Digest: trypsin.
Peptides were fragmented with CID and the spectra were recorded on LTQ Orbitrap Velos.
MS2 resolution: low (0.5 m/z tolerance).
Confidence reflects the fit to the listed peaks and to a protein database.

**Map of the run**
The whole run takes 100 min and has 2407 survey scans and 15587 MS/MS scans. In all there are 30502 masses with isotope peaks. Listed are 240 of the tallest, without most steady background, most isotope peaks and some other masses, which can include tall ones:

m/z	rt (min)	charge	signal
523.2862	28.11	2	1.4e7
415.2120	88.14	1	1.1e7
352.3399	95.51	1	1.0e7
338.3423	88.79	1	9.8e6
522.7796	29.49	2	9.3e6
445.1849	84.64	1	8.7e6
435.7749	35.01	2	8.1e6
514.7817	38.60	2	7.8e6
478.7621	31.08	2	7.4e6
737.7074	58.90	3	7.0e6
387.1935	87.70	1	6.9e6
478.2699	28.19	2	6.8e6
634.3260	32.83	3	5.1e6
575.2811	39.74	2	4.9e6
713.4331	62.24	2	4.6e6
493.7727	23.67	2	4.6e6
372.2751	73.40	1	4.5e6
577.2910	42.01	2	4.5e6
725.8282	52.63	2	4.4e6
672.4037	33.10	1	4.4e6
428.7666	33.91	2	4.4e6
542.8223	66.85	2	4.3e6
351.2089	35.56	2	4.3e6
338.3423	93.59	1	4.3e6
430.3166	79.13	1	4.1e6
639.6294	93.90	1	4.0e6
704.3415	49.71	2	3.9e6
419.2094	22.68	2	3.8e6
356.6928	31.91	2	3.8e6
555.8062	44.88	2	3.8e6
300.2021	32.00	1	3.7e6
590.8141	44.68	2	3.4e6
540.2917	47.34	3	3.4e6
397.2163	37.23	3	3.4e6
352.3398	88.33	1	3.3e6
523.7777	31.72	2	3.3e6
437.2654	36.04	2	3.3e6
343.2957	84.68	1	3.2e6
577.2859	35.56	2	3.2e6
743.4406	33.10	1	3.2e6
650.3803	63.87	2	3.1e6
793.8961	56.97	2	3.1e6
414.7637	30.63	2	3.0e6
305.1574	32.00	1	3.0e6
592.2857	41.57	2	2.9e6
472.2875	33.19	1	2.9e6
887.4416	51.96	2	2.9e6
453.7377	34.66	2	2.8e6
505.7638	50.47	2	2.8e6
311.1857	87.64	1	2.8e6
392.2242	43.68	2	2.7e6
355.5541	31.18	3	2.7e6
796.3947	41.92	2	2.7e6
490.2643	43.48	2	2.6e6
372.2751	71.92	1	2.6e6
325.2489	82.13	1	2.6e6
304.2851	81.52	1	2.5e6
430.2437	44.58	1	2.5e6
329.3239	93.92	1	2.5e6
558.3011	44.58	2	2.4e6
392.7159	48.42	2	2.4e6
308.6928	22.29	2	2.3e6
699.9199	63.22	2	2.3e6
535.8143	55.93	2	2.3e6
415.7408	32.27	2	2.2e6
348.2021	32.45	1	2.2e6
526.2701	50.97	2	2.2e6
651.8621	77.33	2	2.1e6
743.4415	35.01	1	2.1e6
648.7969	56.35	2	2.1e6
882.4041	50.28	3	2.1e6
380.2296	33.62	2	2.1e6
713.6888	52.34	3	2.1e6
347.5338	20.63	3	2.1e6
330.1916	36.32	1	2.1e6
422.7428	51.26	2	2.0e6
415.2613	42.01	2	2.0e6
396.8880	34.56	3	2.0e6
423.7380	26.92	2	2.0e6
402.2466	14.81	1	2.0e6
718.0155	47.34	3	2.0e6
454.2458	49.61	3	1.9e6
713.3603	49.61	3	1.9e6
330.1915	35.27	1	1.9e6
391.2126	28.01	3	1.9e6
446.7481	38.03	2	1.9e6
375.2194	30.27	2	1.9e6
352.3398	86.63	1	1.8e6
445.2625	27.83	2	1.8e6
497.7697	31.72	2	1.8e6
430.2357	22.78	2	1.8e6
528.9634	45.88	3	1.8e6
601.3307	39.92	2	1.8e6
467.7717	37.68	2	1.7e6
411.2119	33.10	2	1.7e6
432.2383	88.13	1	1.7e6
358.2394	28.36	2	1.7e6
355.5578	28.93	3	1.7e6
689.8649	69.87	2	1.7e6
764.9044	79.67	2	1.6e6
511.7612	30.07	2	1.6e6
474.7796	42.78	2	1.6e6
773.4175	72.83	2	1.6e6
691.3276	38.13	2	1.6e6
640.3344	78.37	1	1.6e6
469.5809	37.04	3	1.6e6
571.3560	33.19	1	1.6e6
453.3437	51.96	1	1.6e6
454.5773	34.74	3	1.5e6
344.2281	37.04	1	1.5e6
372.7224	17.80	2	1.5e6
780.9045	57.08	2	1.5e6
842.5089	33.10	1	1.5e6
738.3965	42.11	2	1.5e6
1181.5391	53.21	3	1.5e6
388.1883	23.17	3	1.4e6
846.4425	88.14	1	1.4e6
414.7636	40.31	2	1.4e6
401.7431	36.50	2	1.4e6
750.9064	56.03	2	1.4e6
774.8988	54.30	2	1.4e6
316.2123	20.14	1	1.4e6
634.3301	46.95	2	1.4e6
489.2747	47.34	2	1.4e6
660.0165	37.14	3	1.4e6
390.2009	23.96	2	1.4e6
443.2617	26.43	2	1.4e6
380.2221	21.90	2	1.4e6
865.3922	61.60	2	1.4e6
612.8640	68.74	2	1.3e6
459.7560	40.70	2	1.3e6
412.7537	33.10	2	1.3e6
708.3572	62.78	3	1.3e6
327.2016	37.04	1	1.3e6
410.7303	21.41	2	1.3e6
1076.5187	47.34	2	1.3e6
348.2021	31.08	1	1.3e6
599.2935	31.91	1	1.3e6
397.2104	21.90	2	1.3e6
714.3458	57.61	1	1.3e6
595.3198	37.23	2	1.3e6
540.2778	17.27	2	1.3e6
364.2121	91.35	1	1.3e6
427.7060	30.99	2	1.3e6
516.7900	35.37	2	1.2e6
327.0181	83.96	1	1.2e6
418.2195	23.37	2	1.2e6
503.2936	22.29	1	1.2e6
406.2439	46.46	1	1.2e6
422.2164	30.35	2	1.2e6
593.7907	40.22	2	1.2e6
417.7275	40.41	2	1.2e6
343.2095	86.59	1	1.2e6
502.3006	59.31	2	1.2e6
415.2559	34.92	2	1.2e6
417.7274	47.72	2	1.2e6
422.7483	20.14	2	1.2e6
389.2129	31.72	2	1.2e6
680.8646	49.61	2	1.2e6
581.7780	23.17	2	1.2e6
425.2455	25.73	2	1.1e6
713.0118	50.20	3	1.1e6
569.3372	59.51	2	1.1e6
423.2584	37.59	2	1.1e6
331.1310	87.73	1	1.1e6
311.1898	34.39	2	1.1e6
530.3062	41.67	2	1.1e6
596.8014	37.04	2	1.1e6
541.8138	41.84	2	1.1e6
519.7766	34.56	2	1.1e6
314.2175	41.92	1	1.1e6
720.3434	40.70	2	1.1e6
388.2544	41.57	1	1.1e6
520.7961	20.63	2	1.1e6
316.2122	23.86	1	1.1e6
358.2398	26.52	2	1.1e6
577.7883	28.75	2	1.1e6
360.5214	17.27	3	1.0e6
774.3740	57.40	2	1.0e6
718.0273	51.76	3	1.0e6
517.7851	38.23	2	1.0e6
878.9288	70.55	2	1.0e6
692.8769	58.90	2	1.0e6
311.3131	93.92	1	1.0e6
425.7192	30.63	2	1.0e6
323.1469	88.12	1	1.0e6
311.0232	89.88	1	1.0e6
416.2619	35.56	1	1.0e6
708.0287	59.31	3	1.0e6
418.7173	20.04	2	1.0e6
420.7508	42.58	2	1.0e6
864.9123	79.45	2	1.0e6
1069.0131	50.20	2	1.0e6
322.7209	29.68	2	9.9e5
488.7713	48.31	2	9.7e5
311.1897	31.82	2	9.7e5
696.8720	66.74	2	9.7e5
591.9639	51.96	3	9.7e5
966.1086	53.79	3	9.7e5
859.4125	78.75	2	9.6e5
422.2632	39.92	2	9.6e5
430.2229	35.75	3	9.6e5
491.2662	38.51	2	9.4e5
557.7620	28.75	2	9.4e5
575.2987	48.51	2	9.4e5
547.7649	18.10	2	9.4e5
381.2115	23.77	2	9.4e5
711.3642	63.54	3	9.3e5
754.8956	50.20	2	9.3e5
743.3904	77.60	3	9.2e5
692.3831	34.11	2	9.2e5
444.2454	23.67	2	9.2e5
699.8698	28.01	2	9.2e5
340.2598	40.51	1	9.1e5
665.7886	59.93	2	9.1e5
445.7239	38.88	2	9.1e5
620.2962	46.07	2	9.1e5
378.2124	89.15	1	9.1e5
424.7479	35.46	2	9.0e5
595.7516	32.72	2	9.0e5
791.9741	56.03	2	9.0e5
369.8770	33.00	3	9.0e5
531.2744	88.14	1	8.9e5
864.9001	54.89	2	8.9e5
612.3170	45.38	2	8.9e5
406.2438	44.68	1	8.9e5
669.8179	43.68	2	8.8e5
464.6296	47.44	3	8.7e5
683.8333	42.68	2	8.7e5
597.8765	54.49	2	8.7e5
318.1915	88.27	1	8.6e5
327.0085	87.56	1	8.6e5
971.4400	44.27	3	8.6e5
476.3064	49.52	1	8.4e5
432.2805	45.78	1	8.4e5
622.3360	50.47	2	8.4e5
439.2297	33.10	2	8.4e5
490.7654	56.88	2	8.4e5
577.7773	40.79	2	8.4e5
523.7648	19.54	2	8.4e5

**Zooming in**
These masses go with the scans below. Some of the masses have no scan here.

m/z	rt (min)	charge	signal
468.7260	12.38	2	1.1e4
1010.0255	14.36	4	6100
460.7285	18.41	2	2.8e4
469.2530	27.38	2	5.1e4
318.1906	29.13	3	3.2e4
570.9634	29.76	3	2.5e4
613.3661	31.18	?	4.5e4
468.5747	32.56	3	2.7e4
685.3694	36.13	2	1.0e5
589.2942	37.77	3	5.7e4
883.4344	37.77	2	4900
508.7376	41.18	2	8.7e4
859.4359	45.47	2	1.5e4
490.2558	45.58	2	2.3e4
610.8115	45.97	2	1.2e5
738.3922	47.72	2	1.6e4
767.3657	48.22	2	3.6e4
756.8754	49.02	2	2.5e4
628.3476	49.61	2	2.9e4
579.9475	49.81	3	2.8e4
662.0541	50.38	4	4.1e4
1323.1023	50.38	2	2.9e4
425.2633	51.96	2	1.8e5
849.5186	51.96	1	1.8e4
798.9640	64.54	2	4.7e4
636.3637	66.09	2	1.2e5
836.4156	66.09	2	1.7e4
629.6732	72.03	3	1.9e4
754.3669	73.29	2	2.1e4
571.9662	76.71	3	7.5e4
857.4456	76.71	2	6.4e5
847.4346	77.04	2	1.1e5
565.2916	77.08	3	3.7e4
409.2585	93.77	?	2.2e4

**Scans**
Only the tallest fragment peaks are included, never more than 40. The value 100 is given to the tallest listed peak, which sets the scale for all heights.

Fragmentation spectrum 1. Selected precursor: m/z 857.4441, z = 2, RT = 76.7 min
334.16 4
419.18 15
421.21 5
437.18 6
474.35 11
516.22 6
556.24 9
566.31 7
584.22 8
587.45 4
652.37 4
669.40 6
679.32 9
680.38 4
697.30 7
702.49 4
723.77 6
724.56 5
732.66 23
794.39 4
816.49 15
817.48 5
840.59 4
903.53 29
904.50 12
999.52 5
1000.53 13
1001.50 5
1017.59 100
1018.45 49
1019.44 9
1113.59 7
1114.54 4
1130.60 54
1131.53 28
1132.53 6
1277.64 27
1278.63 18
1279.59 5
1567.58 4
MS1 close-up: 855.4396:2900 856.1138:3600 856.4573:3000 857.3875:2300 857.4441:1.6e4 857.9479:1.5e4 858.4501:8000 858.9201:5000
Proposed sequence: YSWFINSNDITLLK
ID confidence: 0.99
Other contenders: -
Fragment ions:
1017.59 y9+
1130.60 y10+
1018.45 y9+ iso1
903.53 y8+
1131.53 y10+ iso1
1277.64 y11+
732.66 y12++
1278.63 y11+ iso1
419.18 b3-H2O+
816.49 y7+
1000.53 y9-NH3+
904.50 y8+ iso1
474.35 y4+
556.24 a4+
679.32 b5-H2O+
584.22 b4+
697.30 b5+
1113.59 y10-NH3+
566.31 b4-H2O+
669.40 a5+
437.18 b3+
1001.50 y9-NH3+ iso1
817.48 y7+ iso1
999.52 y9-H2O+
587.45 y5+
702.49 y6+
680.38 b5-H2O+ iso1
1114.54 y10-NH3+ iso1
794.39 b6-NH3+

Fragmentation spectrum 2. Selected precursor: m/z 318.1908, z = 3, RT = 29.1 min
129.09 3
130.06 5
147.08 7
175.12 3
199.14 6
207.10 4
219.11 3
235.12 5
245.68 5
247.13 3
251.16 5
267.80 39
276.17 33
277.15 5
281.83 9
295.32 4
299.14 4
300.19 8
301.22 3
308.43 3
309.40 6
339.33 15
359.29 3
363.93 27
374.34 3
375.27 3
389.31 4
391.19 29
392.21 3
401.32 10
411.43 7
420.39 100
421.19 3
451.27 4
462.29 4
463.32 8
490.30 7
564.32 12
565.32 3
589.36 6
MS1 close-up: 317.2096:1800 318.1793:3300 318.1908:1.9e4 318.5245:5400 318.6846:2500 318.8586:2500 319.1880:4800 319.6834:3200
Proposed sequence: LLHVVDTR
ID confidence: 0.99
Other contenders: -
Fragment ions:
420.39 y7++
276.17 y2+
391.19 y3+
363.93 y6++
339.33 b6++
281.83 b5++
463.32 b4+
490.30 y4+
199.14 a2+
589.36 y5+
245.68 y4++
295.32 y5++
392.21 y3+ iso1
175.12 y1+

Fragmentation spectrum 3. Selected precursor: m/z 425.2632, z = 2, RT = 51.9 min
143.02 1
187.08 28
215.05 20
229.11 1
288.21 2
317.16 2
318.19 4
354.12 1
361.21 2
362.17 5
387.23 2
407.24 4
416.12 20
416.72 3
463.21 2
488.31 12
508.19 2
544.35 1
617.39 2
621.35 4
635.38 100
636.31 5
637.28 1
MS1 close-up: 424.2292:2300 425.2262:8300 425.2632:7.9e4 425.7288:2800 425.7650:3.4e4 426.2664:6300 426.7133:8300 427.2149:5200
Proposed sequence: TLFTVLR
ID confidence: 0.98
Other contenders: -
Fragment ions:
635.38 y5+
187.08 a2+
416.12 prec-H2O++
215.05 b2+
488.31 y4+
362.17 b3+
636.31 y5+ iso1
318.19 y5++
387.23 y3+
288.21 y2+
463.21 b4+

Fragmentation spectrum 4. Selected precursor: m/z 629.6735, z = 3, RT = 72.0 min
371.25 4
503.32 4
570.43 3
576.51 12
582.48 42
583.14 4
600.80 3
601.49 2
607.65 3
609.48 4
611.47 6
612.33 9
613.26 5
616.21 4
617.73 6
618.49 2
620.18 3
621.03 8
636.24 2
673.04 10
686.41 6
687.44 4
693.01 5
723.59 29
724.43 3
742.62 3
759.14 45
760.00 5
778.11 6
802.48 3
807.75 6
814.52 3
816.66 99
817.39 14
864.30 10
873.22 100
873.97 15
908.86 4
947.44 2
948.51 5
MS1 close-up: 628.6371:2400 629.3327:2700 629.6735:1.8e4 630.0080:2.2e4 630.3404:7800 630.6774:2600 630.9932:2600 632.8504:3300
Proposed sequence: no reliable match

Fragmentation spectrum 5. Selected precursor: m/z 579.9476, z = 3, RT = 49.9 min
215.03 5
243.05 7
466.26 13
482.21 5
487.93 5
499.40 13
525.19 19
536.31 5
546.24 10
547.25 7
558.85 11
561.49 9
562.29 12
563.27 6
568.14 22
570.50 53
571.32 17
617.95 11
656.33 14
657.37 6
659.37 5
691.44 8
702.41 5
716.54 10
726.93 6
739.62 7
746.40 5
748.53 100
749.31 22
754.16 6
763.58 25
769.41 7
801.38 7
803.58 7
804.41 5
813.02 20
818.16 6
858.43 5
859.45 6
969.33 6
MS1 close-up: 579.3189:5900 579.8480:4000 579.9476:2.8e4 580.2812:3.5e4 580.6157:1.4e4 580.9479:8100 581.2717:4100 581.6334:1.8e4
Proposed sequence: LENM[+15.9949]SYSQLMGALHK
ID confidence: 0.99
Other contenders: -
Fragment ions:
748.53 y13++
813.02 y14++
525.19 y5+
656.33 y6+
499.40 y13+++
617.95 y11++
691.44 y12++
769.41 y7+
243.05 b2+
657.37 y6+ iso1
969.33 b8+
754.16 b6+
215.03 a2+

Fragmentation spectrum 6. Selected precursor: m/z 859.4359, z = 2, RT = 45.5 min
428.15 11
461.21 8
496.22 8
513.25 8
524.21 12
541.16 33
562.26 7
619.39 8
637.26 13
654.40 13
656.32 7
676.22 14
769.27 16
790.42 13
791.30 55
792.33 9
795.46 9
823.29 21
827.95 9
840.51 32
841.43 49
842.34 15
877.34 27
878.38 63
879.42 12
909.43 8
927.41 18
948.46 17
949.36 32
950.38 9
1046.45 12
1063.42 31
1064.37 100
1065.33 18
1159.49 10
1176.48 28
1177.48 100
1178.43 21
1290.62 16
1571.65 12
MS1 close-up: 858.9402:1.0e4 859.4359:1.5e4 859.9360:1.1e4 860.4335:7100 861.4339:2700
Proposed sequence: LANEIIDASN[+0.9840]NTGSAVK
ID confidence: 0.80
Other contenders: LANEIIDASNN[+0.9840]TGSAVK (confidence 0.20)
Same sequence; the site is what is uncertain.
Fragment ions for the leading candidate:
1064.37 y11+
1177.48 y12+
878.38 y9+
791.30 y8+
541.16 b5+
840.51 b8+
949.36 y10+
1178.43 y12+ iso1
823.29 b8-NH3+
927.41 b9+
1065.33 y11+ iso1
1290.62 y13+
769.27 b7+
676.22 y7+
654.40 b6+
637.26 b6-NH3+
879.42 y9+ iso1
1046.45 y11-H2O+
1571.65 b16+
524.21 b5-NH3+
428.15 b4+
1159.49 y12-H2O+
792.33 y8+ iso1
950.38 y10+ iso1
513.25 a5+
461.21 y5+
909.43 b9-H2O+
562.26 y6+

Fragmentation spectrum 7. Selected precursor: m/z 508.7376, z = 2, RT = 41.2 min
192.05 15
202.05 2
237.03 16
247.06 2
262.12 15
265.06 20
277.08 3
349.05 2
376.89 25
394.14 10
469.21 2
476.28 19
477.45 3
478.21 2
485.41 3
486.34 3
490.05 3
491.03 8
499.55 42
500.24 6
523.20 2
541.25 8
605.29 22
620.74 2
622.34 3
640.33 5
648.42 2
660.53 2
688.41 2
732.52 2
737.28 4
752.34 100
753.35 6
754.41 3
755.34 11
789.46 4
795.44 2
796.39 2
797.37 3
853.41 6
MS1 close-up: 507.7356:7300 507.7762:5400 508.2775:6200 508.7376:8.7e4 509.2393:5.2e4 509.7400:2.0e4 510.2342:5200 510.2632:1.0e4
Proposed sequence: YTFEVDSR
ID confidence: 0.99
Other contenders: -
Fragment ions:
752.34 y6+
499.55 prec-H2O++
376.89 y6++
605.29 y5+
265.06 b2+
476.28 y4+
237.03 a2+
262.12 y2+
755.34 b6+
394.14 b3-H2O+
541.25 b4+
753.35 y6+ iso1
853.41 y7+
640.33 b5+
737.28 b6-H2O+
622.34 b5-H2O+
477.45 y4+ iso1
247.06 b2-H2O+
523.20 b4-H2O+

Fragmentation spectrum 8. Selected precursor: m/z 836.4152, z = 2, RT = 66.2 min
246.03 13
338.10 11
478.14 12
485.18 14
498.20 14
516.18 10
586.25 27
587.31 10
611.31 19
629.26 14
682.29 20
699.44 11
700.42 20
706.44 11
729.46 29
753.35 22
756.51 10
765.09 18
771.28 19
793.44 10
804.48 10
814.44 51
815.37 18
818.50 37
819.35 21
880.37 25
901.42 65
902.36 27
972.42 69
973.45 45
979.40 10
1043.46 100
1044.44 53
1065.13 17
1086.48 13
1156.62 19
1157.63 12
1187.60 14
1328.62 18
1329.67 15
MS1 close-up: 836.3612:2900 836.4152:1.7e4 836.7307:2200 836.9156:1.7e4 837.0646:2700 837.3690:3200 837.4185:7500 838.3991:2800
Proposed sequence: TLEGDIAASDITFYR
ID confidence: 0.99
Other contenders: -
Fragment ions:
1043.46 y9+
972.42 y8+
901.42 y7+
1044.44 y9+ iso1
814.44 y6+
729.46 y13++
586.25 y4+
902.36 y7+ iso1
753.35 b8-H2O+
682.29 b7-H2O+ or y5-NH3+
700.42 b7+
1156.62 y10+
611.31 b6-H2O+
771.28 b8+
1328.62 y12+
815.37 y6+ iso1
1329.67 y12+ iso1
629.26 b6+
485.18 y3+
1187.60 b12+
498.20 b5-H2O+
1086.48 b11+
1157.63 y10+ iso1
699.44 y5+
338.10 y2+
516.18 b5+
587.31 y4+ iso1

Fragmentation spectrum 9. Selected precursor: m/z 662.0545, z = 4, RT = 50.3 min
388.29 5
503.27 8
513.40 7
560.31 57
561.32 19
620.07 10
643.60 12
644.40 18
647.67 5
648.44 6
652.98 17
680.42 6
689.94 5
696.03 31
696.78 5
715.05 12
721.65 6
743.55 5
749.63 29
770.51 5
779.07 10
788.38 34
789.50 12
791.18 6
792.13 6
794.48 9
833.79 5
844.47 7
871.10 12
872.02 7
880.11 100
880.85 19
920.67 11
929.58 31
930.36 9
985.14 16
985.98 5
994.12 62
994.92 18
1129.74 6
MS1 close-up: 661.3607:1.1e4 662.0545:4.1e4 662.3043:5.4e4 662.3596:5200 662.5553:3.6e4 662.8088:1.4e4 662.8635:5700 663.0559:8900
Proposed sequence: GTLQPDNTHSNEFDSDVEVGDLQK
ID confidence: 0.90
Other contenders: -
Fragment ions:
880.11 b16++
994.12 b18++
560.31 y5+
788.38 y7+
929.58 b17++
749.63 y20+++
561.32 y5+ iso1
985.14 b18-H2O++
789.50 y7+ iso1
871.10 b16-H2O++
920.67 b17-H2O++
779.07 b14++
503.27 y4+
1129.74 b21++
721.65 b13++
388.29 y3+
647.67 b12++

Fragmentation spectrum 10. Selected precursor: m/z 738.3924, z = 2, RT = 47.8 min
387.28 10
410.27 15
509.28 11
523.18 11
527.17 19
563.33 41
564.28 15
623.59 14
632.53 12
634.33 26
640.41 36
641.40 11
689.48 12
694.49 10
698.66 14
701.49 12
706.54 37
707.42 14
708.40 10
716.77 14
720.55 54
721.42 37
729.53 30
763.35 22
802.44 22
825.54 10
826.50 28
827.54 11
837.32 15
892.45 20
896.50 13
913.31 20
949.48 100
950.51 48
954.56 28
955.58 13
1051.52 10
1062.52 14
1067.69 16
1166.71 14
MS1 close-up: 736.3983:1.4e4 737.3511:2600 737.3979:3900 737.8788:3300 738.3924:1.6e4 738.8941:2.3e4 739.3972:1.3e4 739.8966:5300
Proposed sequence: IVNSLGEEAPFTAK
ID confidence: 0.99
Other contenders: -
Fragment ions:
949.48 y9+
950.51 y9+ iso1
563.33 y5+
729.53 prec-H2O++
634.33 y6+
763.35 y7+
892.45 y8+
913.31 b9+
527.17 b5+
564.28 y5+ iso1
1062.52 y10+
896.50 b9-NH3+
632.53 y12++
509.28 b5-H2O+

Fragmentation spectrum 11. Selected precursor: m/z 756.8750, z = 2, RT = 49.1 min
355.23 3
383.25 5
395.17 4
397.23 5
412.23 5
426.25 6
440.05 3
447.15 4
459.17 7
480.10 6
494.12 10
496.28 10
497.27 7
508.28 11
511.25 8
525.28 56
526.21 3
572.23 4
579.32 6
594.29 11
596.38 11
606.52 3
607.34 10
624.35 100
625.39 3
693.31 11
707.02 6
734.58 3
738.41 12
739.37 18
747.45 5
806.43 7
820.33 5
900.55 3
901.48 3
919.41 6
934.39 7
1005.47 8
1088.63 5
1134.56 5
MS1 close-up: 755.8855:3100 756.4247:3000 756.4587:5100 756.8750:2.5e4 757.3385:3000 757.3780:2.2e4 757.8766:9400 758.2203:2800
Proposed sequence: SAGYEAQIVFNSAR
ID confidence: 0.99
Other contenders: -
Fragment ions:
693.31 y6+
508.28 b5+
594.29 y5+
1005.47 y9+
806.43 y7+
934.39 y8+
579.32 b6+
919.41 b9+
480.10 a5+
1134.56 y10+
820.33 b8+
447.15 y4+
901.48 b9-H2O+

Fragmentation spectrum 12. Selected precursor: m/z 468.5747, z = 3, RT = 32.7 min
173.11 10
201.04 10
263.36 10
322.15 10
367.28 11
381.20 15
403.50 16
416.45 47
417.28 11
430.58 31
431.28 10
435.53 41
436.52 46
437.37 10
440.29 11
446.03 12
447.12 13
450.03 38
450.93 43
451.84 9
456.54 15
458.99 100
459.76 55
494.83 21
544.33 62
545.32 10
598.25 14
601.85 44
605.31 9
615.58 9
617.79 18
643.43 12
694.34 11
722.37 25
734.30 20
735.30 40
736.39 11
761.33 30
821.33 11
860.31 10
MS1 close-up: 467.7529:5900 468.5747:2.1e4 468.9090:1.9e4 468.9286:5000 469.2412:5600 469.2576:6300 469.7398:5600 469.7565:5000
Proposed sequence: M[+15.9949]EHAIYVQQLR
ID confidence: 0.85
Other contenders: -
Fragment ions:
544.33 y4+
416.45 y3+
430.58 b7++
761.33 b6+
494.83 b8++
381.20 b6++
598.25 b5+
643.43 y5+
417.28 y3+ iso1
860.31 b7+
322.15 y5++
545.32 y4+ iso1
615.58 b10++

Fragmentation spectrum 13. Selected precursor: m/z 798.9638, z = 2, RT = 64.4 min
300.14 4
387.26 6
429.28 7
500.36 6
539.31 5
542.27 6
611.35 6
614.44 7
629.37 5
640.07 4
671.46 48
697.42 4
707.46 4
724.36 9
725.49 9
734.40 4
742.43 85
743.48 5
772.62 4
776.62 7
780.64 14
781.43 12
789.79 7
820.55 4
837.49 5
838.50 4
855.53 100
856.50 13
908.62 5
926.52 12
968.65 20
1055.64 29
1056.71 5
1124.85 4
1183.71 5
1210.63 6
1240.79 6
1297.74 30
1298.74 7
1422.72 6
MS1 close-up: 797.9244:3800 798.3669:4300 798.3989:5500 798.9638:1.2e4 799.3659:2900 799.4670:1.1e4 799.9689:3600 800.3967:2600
Proposed sequence: IWGGQSIIAGNIIVR
ID confidence: 0.99
Other contenders: -
Fragment ions:
855.53 y8+
742.43 y7+ or b7+
671.46 y6+
1297.74 y13+
1055.64 y10+
968.65 y9+
856.50 y8+ iso1
926.52 b9+
725.49 y7-NH3+ or b7-NH3+
724.36 b7-H2O+
1298.74 y13+ iso1
614.44 y5+
542.27 b5+
387.26 y3+
1210.63 b12+
500.36 y4+
1422.72 b14+
611.35 b6-H2O+
1240.79 y12+
1056.71 y10+ iso1
629.37 b6+
1183.71 y11+
908.62 b9-H2O+
300.14 b2+

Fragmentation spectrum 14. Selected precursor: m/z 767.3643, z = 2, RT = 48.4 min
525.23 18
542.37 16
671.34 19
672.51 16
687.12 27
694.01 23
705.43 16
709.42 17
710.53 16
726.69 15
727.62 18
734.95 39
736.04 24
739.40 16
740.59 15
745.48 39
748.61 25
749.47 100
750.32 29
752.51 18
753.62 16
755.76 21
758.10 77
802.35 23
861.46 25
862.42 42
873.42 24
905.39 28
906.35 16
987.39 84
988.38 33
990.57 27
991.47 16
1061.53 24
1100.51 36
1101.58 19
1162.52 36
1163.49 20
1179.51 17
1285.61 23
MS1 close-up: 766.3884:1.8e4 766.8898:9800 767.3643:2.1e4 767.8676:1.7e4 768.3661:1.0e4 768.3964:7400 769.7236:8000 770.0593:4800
Proposed sequence: FTGQINADYDVYK
ID confidence: 0.99
Other contenders: -
Fragment ions:
987.39 y8+
758.10 prec-H2O++
1100.51 y9+
988.38 y8+ iso1
873.42 y7+
694.01 y12++
802.35 y6+
1285.61 y11+
1101.58 y9+ iso1

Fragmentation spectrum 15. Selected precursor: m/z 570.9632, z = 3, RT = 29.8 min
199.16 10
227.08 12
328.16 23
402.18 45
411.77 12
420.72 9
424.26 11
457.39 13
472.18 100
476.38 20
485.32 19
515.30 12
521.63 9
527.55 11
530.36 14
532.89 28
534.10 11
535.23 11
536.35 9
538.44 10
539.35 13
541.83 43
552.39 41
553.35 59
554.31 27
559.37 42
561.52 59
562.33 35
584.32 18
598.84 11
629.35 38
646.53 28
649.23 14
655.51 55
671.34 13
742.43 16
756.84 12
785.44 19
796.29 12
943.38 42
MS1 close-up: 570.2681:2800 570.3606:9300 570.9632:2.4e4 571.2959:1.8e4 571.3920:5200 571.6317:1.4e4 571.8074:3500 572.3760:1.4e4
Proposed sequence: GRNPQTGEEINIPASK
ID confidence: 0.90
Other contenders: -
Fragment ions:
553.35 b5+
655.51 b12++
402.18 y4+
541.83 b10++
552.39 y15+++
629.35 y6+
646.53 b12-H2O++
532.89 b10-H2O++
554.31 b5+ iso1
328.16 b3+
476.38 b9-H2O++
485.32 b9++
742.43 y7+
411.77 b8-H2O++
515.30 y5+
598.84 b11++
420.72 b8++

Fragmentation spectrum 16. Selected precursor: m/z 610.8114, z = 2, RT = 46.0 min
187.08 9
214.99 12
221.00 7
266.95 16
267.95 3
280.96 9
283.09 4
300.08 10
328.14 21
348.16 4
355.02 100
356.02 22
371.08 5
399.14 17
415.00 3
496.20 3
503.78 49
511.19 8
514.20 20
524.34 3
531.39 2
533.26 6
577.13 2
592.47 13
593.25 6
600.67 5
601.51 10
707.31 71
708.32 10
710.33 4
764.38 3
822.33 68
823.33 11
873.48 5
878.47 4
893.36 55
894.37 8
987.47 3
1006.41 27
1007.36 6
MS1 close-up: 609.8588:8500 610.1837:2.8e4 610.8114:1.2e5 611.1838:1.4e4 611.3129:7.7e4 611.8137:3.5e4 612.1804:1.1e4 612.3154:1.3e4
Proposed sequence: DVLADPVYNSK
ID confidence: 0.99
Other contenders: -
Fragment ions:
707.31 y6+
822.33 y7+
893.36 y8+
503.78 y9++
1006.41 y9+
328.14 b3+
514.20 b5+
399.14 b4+
214.99 b2+
823.33 y7+ iso1
300.08 a3+
708.32 y6+ iso1
601.51 prec-H2O++
187.08 a2+
894.37 y8+ iso1
511.19 y4+
1007.36 y9+ iso1
371.08 a4+
873.48 b8+
710.33 b7+
348.16 y3+
987.47 b9+
496.20 b5-H2O+

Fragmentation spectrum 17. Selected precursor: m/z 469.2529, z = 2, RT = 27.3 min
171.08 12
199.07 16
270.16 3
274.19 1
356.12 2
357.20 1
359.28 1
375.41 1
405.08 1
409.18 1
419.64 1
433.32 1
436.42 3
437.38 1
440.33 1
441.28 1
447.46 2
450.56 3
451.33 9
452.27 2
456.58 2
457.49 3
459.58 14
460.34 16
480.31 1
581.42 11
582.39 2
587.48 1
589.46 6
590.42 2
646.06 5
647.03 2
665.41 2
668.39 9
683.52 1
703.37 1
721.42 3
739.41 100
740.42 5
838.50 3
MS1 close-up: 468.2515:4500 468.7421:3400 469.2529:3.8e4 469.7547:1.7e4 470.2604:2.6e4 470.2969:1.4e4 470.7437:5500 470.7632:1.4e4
Proposed sequence: VVASTFADK
ID confidence: 0.99
Other contenders: -
Fragment ions:
739.41 y7+
199.07 b2+
460.34 prec-H2O++
171.08 a2+
581.42 y5+
668.39 y6+
740.42 y7+ iso1
838.50 y8+
721.42 y7-H2O+
270.16 b3+
582.39 y5+ iso1

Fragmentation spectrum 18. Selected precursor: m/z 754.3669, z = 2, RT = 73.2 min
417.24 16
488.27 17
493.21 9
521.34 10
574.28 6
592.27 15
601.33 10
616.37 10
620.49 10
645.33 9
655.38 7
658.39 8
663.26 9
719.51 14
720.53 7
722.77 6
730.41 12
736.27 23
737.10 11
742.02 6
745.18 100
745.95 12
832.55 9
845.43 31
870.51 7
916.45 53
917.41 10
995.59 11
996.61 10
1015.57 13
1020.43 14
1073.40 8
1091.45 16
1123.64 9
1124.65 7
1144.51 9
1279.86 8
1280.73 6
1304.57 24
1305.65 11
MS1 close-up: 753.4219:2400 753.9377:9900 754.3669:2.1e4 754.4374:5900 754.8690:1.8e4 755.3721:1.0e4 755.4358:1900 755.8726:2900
Proposed sequence: SFEEVADELANVGK
ID confidence: 0.99
Other contenders: -
Fragment ions:
745.18 prec-H2O++
916.45 y9+
845.43 y8+
1304.57 b12+
488.27 y5+
1091.45 b10+
417.24 y4+
592.27 b5+
1020.43 b9+
1015.57 y10+
730.41 y7+
1305.65 b12+ iso1
601.33 y6+
917.41 y9+ iso1
645.33 b6-H2O+
663.26 b6+
1144.51 y11+
493.21 b4+
1073.40 b10-H2O+
574.28 b5-H2O+

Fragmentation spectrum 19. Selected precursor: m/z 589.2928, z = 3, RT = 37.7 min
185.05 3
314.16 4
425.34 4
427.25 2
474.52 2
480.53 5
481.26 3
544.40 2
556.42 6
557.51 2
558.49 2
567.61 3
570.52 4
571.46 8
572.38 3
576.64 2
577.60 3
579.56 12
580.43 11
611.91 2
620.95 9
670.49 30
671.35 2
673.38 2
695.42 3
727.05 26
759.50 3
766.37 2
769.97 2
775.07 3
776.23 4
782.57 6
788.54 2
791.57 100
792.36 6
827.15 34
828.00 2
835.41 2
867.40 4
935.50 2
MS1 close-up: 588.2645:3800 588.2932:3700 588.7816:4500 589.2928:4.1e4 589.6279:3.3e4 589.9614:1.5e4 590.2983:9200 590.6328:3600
Proposed sequence: IAEIVEYM[+15.9949]KENPDAK
ID confidence: 0.99
Other contenders: -
Fragment ions:
791.57 y13++
827.15 y14++
670.49 y11++
727.05 y12++
620.95 y10++
556.42 y9++
314.16 b3+
775.07 b13++
185.05 b2+
427.25 b4+

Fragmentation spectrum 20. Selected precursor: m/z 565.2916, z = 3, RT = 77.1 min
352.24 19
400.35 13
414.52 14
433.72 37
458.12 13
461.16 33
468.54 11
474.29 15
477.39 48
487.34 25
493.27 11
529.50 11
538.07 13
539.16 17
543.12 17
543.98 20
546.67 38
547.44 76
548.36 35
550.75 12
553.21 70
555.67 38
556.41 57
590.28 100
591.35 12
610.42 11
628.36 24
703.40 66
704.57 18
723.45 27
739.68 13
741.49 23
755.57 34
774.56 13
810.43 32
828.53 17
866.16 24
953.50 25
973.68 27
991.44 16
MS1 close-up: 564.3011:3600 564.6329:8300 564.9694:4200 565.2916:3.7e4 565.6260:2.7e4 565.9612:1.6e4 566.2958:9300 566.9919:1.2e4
Proposed sequence: IATVGDAISYIEENAK
ID confidence: 0.99
Other contenders: -
Fragment ions:
590.28 y5+
553.21 b11++
703.40 y6+
477.39 y8++
433.72 y7++
755.57 y14++
461.16 y4+
810.43 b9-H2O+
723.45 b8-H2O+
953.50 y8+
487.34 b10-H2O++
628.36 b7+
741.49 b8+
543.98 b11-H2O++
352.24 y6++
704.57 y6+ iso1
828.53 b9+
991.44 b10+
774.56 b15++
591.35 y5+ iso1
610.42 b7-H2O+

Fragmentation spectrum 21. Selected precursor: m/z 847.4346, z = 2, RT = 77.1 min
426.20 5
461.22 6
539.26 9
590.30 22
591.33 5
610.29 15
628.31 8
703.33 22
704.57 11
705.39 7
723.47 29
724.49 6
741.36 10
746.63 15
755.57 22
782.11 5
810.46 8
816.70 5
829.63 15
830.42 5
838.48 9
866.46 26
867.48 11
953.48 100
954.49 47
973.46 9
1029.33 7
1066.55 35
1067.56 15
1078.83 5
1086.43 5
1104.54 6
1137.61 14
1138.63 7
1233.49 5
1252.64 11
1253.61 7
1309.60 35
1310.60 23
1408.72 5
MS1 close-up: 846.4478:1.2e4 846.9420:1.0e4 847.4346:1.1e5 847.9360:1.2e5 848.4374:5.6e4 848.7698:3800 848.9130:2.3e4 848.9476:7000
The same neutral mass as scan 20, at another charge and at about the same time. Recurring here: that scan's b7+, b8+, y4+, y5+, y6+, y8+ and y14++.
Proposed sequence: IATVGDAISYIEENAK
ID confidence: 0.99
Other contenders: -
Fragment ions:
953.48 y8+
954.49 y8+ iso1
1309.60 y12+
1066.55 y9+
723.47 b8-H2O+
866.46 y7+
1310.60 y12+ iso1
755.57 y14++
590.30 y5+
703.33 y6+
746.63 y14-H2O++
610.29 b7-H2O+
1067.56 y9+ iso1
1137.61 y10+
1252.64 y11+
867.48 y7+ iso1
741.36 b8+
539.26 b6-H2O+
973.46 b10-H2O+
838.48 prec-H2O++
810.46 b9-H2O+
628.31 b7+
1253.61 y11+ iso1
1138.63 y10+ iso1
724.49 b8-H2O+ iso1
1104.54 b11+
461.22 y4+
1408.72 y13+
591.33 y5+ iso1
782.11 y15-H2O++

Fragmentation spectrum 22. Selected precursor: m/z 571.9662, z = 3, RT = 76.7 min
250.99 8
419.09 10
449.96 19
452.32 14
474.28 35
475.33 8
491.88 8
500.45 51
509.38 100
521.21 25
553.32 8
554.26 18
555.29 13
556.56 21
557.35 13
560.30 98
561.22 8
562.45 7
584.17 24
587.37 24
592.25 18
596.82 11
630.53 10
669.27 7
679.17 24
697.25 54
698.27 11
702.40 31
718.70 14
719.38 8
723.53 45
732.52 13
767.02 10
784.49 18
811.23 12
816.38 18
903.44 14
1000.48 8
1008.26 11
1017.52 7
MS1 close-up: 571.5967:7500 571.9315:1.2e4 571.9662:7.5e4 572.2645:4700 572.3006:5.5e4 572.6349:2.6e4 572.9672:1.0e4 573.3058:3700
Same neutral mass as scan 1, in a different charge state and at about the same time. The peaks in common include that scan's b5+, y4+, y5+, y6+, y7+, y8+, y9+ and y12++.
Proposed sequence: YSWFINSNDITLLK
ID confidence: 0.99
Other contenders: -
Fragment ions:
509.38 y9++
697.25 b5+
500.45 y9-H2O++
723.53 y12-H2O++
474.28 y4+
702.40 y6+
679.17 b5-H2O+
584.17 b4+
587.37 y5+
449.96 b7++
816.38 y7+
784.49 b13++
903.44 y8+
452.32 y8++
732.52 y12++
811.23 b6+
698.27 b5+ iso1
767.02 y13-H2O++
630.53 y11-H2O++
419.09 b3-H2O+
475.33 y4+ iso1
1000.48 y9-NH3+
250.99 b2+
669.27 a5+
1017.52 y9+

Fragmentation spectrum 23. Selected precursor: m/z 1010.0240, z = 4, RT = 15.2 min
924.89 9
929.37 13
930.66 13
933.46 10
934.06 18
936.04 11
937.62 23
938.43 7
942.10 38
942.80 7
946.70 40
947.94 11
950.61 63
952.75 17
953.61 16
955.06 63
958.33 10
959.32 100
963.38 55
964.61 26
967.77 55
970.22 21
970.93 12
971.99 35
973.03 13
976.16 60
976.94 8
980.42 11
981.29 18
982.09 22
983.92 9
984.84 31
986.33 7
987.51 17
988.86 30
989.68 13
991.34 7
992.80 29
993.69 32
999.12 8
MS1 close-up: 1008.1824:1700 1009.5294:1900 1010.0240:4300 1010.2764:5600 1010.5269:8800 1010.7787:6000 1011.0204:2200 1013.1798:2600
Proposed sequence: unknown

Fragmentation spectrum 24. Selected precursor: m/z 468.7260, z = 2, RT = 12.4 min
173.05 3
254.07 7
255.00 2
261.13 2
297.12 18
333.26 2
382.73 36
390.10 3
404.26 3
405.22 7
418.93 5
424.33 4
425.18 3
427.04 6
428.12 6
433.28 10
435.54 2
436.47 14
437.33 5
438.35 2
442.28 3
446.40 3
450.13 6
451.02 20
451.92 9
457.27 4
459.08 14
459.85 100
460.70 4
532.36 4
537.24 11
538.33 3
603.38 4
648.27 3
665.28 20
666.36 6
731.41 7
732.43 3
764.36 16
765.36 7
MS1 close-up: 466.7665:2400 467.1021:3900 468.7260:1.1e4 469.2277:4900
Proposed sequence: ATVQM[+15.9949]EGGK
ID confidence: 0.99
Other contenders: -
Fragment ions:
459.85 prec-H2O++
382.73 y7++
665.28 y6+
764.36 y7+
537.24 y5+
433.28 y8++
254.07 b3-H2O+
765.36 y7+ iso1
666.36 y6+ iso1
390.10 y4+
173.05 b2+
538.33 y5+ iso1
261.13 y3+
333.26 y6++

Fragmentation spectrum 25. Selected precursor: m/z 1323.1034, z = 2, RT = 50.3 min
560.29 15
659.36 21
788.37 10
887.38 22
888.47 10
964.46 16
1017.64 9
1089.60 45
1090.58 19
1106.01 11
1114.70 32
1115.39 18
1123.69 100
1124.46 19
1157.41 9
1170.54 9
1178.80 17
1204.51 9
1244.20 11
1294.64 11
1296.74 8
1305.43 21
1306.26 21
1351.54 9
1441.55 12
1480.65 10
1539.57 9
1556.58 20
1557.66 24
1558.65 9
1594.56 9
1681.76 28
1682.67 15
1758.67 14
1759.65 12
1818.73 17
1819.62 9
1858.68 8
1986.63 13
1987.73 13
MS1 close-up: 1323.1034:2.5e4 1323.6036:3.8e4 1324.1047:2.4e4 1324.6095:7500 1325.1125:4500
Proposed sequence: GTLQPDNTHSNEFDSDVEVGDLQK
ID confidence: 0.99
Other contenders: -
Fragment ions:
1123.69 y20++
1089.60 y10+
1114.70 y20-H2O++
1681.76 y15+
887.38 y8+
659.36 y6+
1556.58 b14+
1090.58 y10+ iso1
1818.73 y16+
964.46 b9+
560.29 y5+
1682.67 y15+ iso1
1758.67 b16+
1759.65 b16+ iso1
1441.55 b13+
1294.64 y23++ or b12+
1244.20 y22++
888.47 y8+ iso1
788.37 y7+
1480.65 y13+
1204.51 y11+
1017.64 y18++
1594.56 y14+
1819.62 y16+ iso1
1351.54 y12+
1539.57 b14-NH3+

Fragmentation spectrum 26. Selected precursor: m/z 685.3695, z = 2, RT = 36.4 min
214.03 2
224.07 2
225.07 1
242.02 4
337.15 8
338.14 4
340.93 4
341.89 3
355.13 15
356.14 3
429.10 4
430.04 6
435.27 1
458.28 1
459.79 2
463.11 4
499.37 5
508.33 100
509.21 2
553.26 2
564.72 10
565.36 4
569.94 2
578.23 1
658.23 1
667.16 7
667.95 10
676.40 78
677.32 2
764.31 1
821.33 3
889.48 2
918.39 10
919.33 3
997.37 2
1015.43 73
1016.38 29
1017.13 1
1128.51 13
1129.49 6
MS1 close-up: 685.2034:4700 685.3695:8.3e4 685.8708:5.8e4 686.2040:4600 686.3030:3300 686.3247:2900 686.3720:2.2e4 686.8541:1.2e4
Proposed sequence: QILPPGSVDNTTK
ID confidence: 0.99
Other contenders: -
Fragment ions:
508.33 y10++
676.40 prec-H2O++
1015.43 y10+
1016.38 y10+ iso1
355.13 b3+
1128.51 y11+
918.39 y9+
564.72 y11++
337.15 b3-H2O+
1129.49 y11+ iso1
499.37 y10-H2O++
242.02 b2+
463.11 y4+
919.33 y9+ iso1
356.14 b3+ iso1
821.33 y8+
224.07 b2-H2O+
459.79 y9++
214.03 a2+
578.23 y5+

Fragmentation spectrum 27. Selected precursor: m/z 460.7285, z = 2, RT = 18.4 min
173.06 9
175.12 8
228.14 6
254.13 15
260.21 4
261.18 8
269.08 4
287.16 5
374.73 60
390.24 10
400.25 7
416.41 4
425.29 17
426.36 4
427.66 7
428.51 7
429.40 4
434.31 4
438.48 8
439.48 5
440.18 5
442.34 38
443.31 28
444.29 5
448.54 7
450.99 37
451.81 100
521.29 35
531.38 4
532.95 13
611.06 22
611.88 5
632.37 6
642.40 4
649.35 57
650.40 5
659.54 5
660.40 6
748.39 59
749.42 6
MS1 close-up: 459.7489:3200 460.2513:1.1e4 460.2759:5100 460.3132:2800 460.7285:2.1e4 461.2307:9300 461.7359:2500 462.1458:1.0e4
Compared with scan 24, this peptide measures about 16.00 Da lighter. Recurring here: that scan's b2+, y3+ and y4+. Shifted by that mass, divided by the ion's charge: that scan's y5+ to 521.29, y6+ to 649.35, y7+ to 748.39, y7++ to 374.73, y8++ to 425.29.
Proposed sequence: ATVQMEGGK
ID confidence: 0.99
Other contenders: -
Fragment ions:
451.81 prec-H2O++
374.73 y7++
748.39 y7+
649.35 y6+
521.29 y5+
425.29 y8++
254.13 b3-H2O+
390.24 y4+
173.06 b2+
261.18 y3+
400.25 b4+
749.42 y7+ iso1
660.40 b6+
650.40 y6+ iso1
531.38 b5+
642.40 b6-H2O+

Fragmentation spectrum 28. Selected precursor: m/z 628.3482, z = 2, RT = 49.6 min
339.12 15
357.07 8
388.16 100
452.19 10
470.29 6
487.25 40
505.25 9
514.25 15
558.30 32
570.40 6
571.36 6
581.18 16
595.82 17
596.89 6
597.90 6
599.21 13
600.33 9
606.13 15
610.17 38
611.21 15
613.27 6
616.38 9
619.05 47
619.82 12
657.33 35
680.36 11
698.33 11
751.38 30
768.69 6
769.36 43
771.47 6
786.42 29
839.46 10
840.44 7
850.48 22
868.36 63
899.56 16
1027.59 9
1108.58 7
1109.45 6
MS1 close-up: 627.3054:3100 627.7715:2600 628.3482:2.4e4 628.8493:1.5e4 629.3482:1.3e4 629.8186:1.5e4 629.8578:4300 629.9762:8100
Proposed sequence: EVQLEVAVPGSK
ID confidence: 0.99
Other contenders: -
Fragment ions:
388.16 y4+
868.36 b8+
619.05 prec-H2O++
769.36 b7+
487.25 y5+
657.33 y7+
558.30 y6+
751.38 b7-H2O+
786.42 y8+
850.48 b8-H2O+
581.18 b5-H2O+
899.56 y9+
339.12 b3-H2O+
514.25 y10++
599.21 b5+
680.36 b6-H2O+
698.33 b6+
452.19 b4-H2O+
505.25 y10-H2O++
1027.59 y10+
357.07 b3+
1108.58 y11-H2O+
571.36 a5+

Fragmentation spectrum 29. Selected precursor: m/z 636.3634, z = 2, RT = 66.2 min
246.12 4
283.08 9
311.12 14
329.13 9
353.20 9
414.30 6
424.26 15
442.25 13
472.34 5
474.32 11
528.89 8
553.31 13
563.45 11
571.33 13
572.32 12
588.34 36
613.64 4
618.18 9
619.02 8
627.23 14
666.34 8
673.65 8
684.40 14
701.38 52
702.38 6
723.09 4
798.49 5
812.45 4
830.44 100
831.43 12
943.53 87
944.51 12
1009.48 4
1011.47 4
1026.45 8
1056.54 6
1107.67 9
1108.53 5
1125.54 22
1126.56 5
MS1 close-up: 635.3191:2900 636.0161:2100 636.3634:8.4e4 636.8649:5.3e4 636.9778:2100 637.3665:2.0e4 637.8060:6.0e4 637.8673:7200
Proposed sequence: GASILELNDLVK
ID confidence: 0.99
Other contenders: -
Fragment ions:
830.44 y7+
943.53 y8+
701.38 y6+
588.34 y5+
1125.54 b11+
424.26 b5-H2O+
627.23 prec-H2O++
311.12 b4-H2O+
684.40 b7+
571.33 b6+
442.25 b5+
553.31 b6-H2O+
944.51 y8+ iso1
831.43 y7+ iso1
563.45 y10-H2O++
474.32 y4+
1107.67 b11-H2O+
329.13 b4+
528.89 y9++
1026.45 b10+
666.34 b7-H2O+
414.30 a5+
702.38 y6+ iso1
1056.54 y9+
798.49 b8+
472.34 y8++
246.12 y2+
812.45 y7-H2O+
1009.48 b10-NH3+

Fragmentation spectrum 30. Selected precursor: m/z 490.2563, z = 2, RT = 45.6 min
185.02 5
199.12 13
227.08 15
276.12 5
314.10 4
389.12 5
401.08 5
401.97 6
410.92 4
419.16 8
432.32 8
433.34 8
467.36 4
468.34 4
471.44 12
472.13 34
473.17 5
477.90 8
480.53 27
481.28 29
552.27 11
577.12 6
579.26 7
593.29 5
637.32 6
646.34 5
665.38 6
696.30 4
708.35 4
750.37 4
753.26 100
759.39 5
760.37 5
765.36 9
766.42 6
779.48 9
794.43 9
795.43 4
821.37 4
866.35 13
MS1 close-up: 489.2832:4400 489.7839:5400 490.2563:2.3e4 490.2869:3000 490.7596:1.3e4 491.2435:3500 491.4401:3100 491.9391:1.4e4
Proposed sequence: no peptide assigned

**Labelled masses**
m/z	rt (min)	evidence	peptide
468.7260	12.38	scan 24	ATVQM[+15.9949]EGGK
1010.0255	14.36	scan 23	no label
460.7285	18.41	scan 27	ATVQMEGGK
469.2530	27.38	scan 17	VVASTFADK
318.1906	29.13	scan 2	LLHVVDTR
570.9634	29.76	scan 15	GRNPQTGEEINIPASK
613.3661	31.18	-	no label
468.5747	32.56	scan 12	M[+15.9949]EHAIYVQQLR
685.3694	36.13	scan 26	QILPPGSVDNTTK
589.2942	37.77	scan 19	IAEIVEYM[+15.9949]KENPDAK
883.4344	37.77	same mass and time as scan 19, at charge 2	IAEIVEYM[+15.9949]KENPDAK
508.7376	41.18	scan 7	YTFEVDSR
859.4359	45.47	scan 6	LANEIIDASN[+0.9840]NTGSAVK (site uncertain)
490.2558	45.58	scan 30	no label
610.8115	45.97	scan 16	DVLADPVYNSK
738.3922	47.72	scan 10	IVNSLGEEAPFTAK
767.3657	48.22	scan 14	FTGQINADYDVYK
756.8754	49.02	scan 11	SAGYEAQIVFNSAR
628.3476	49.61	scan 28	EVQLEVAVPGSK
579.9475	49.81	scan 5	LENM[+15.9949]SYSQLMGALHK
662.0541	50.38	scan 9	GTLQPDNTHSNEFDSDVEVGDLQK
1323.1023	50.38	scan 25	GTLQPDNTHSNEFDSDVEVGDLQK
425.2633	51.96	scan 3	TLFTVLR
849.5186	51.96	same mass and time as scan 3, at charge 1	TLFTVLR
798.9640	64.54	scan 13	IWGGQSIIAGNIIVR
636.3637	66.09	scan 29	GASILELNDLVK
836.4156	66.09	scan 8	TLEGDIAASDITFYR
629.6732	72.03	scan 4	no label
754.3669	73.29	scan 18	SFEEVADELANVGK
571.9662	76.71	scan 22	YSWFINSNDITLLK
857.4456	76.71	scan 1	YSWFINSNDITLLK
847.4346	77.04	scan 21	IATVGDAISYIEENAK
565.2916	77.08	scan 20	IATVGDAISYIEENAK
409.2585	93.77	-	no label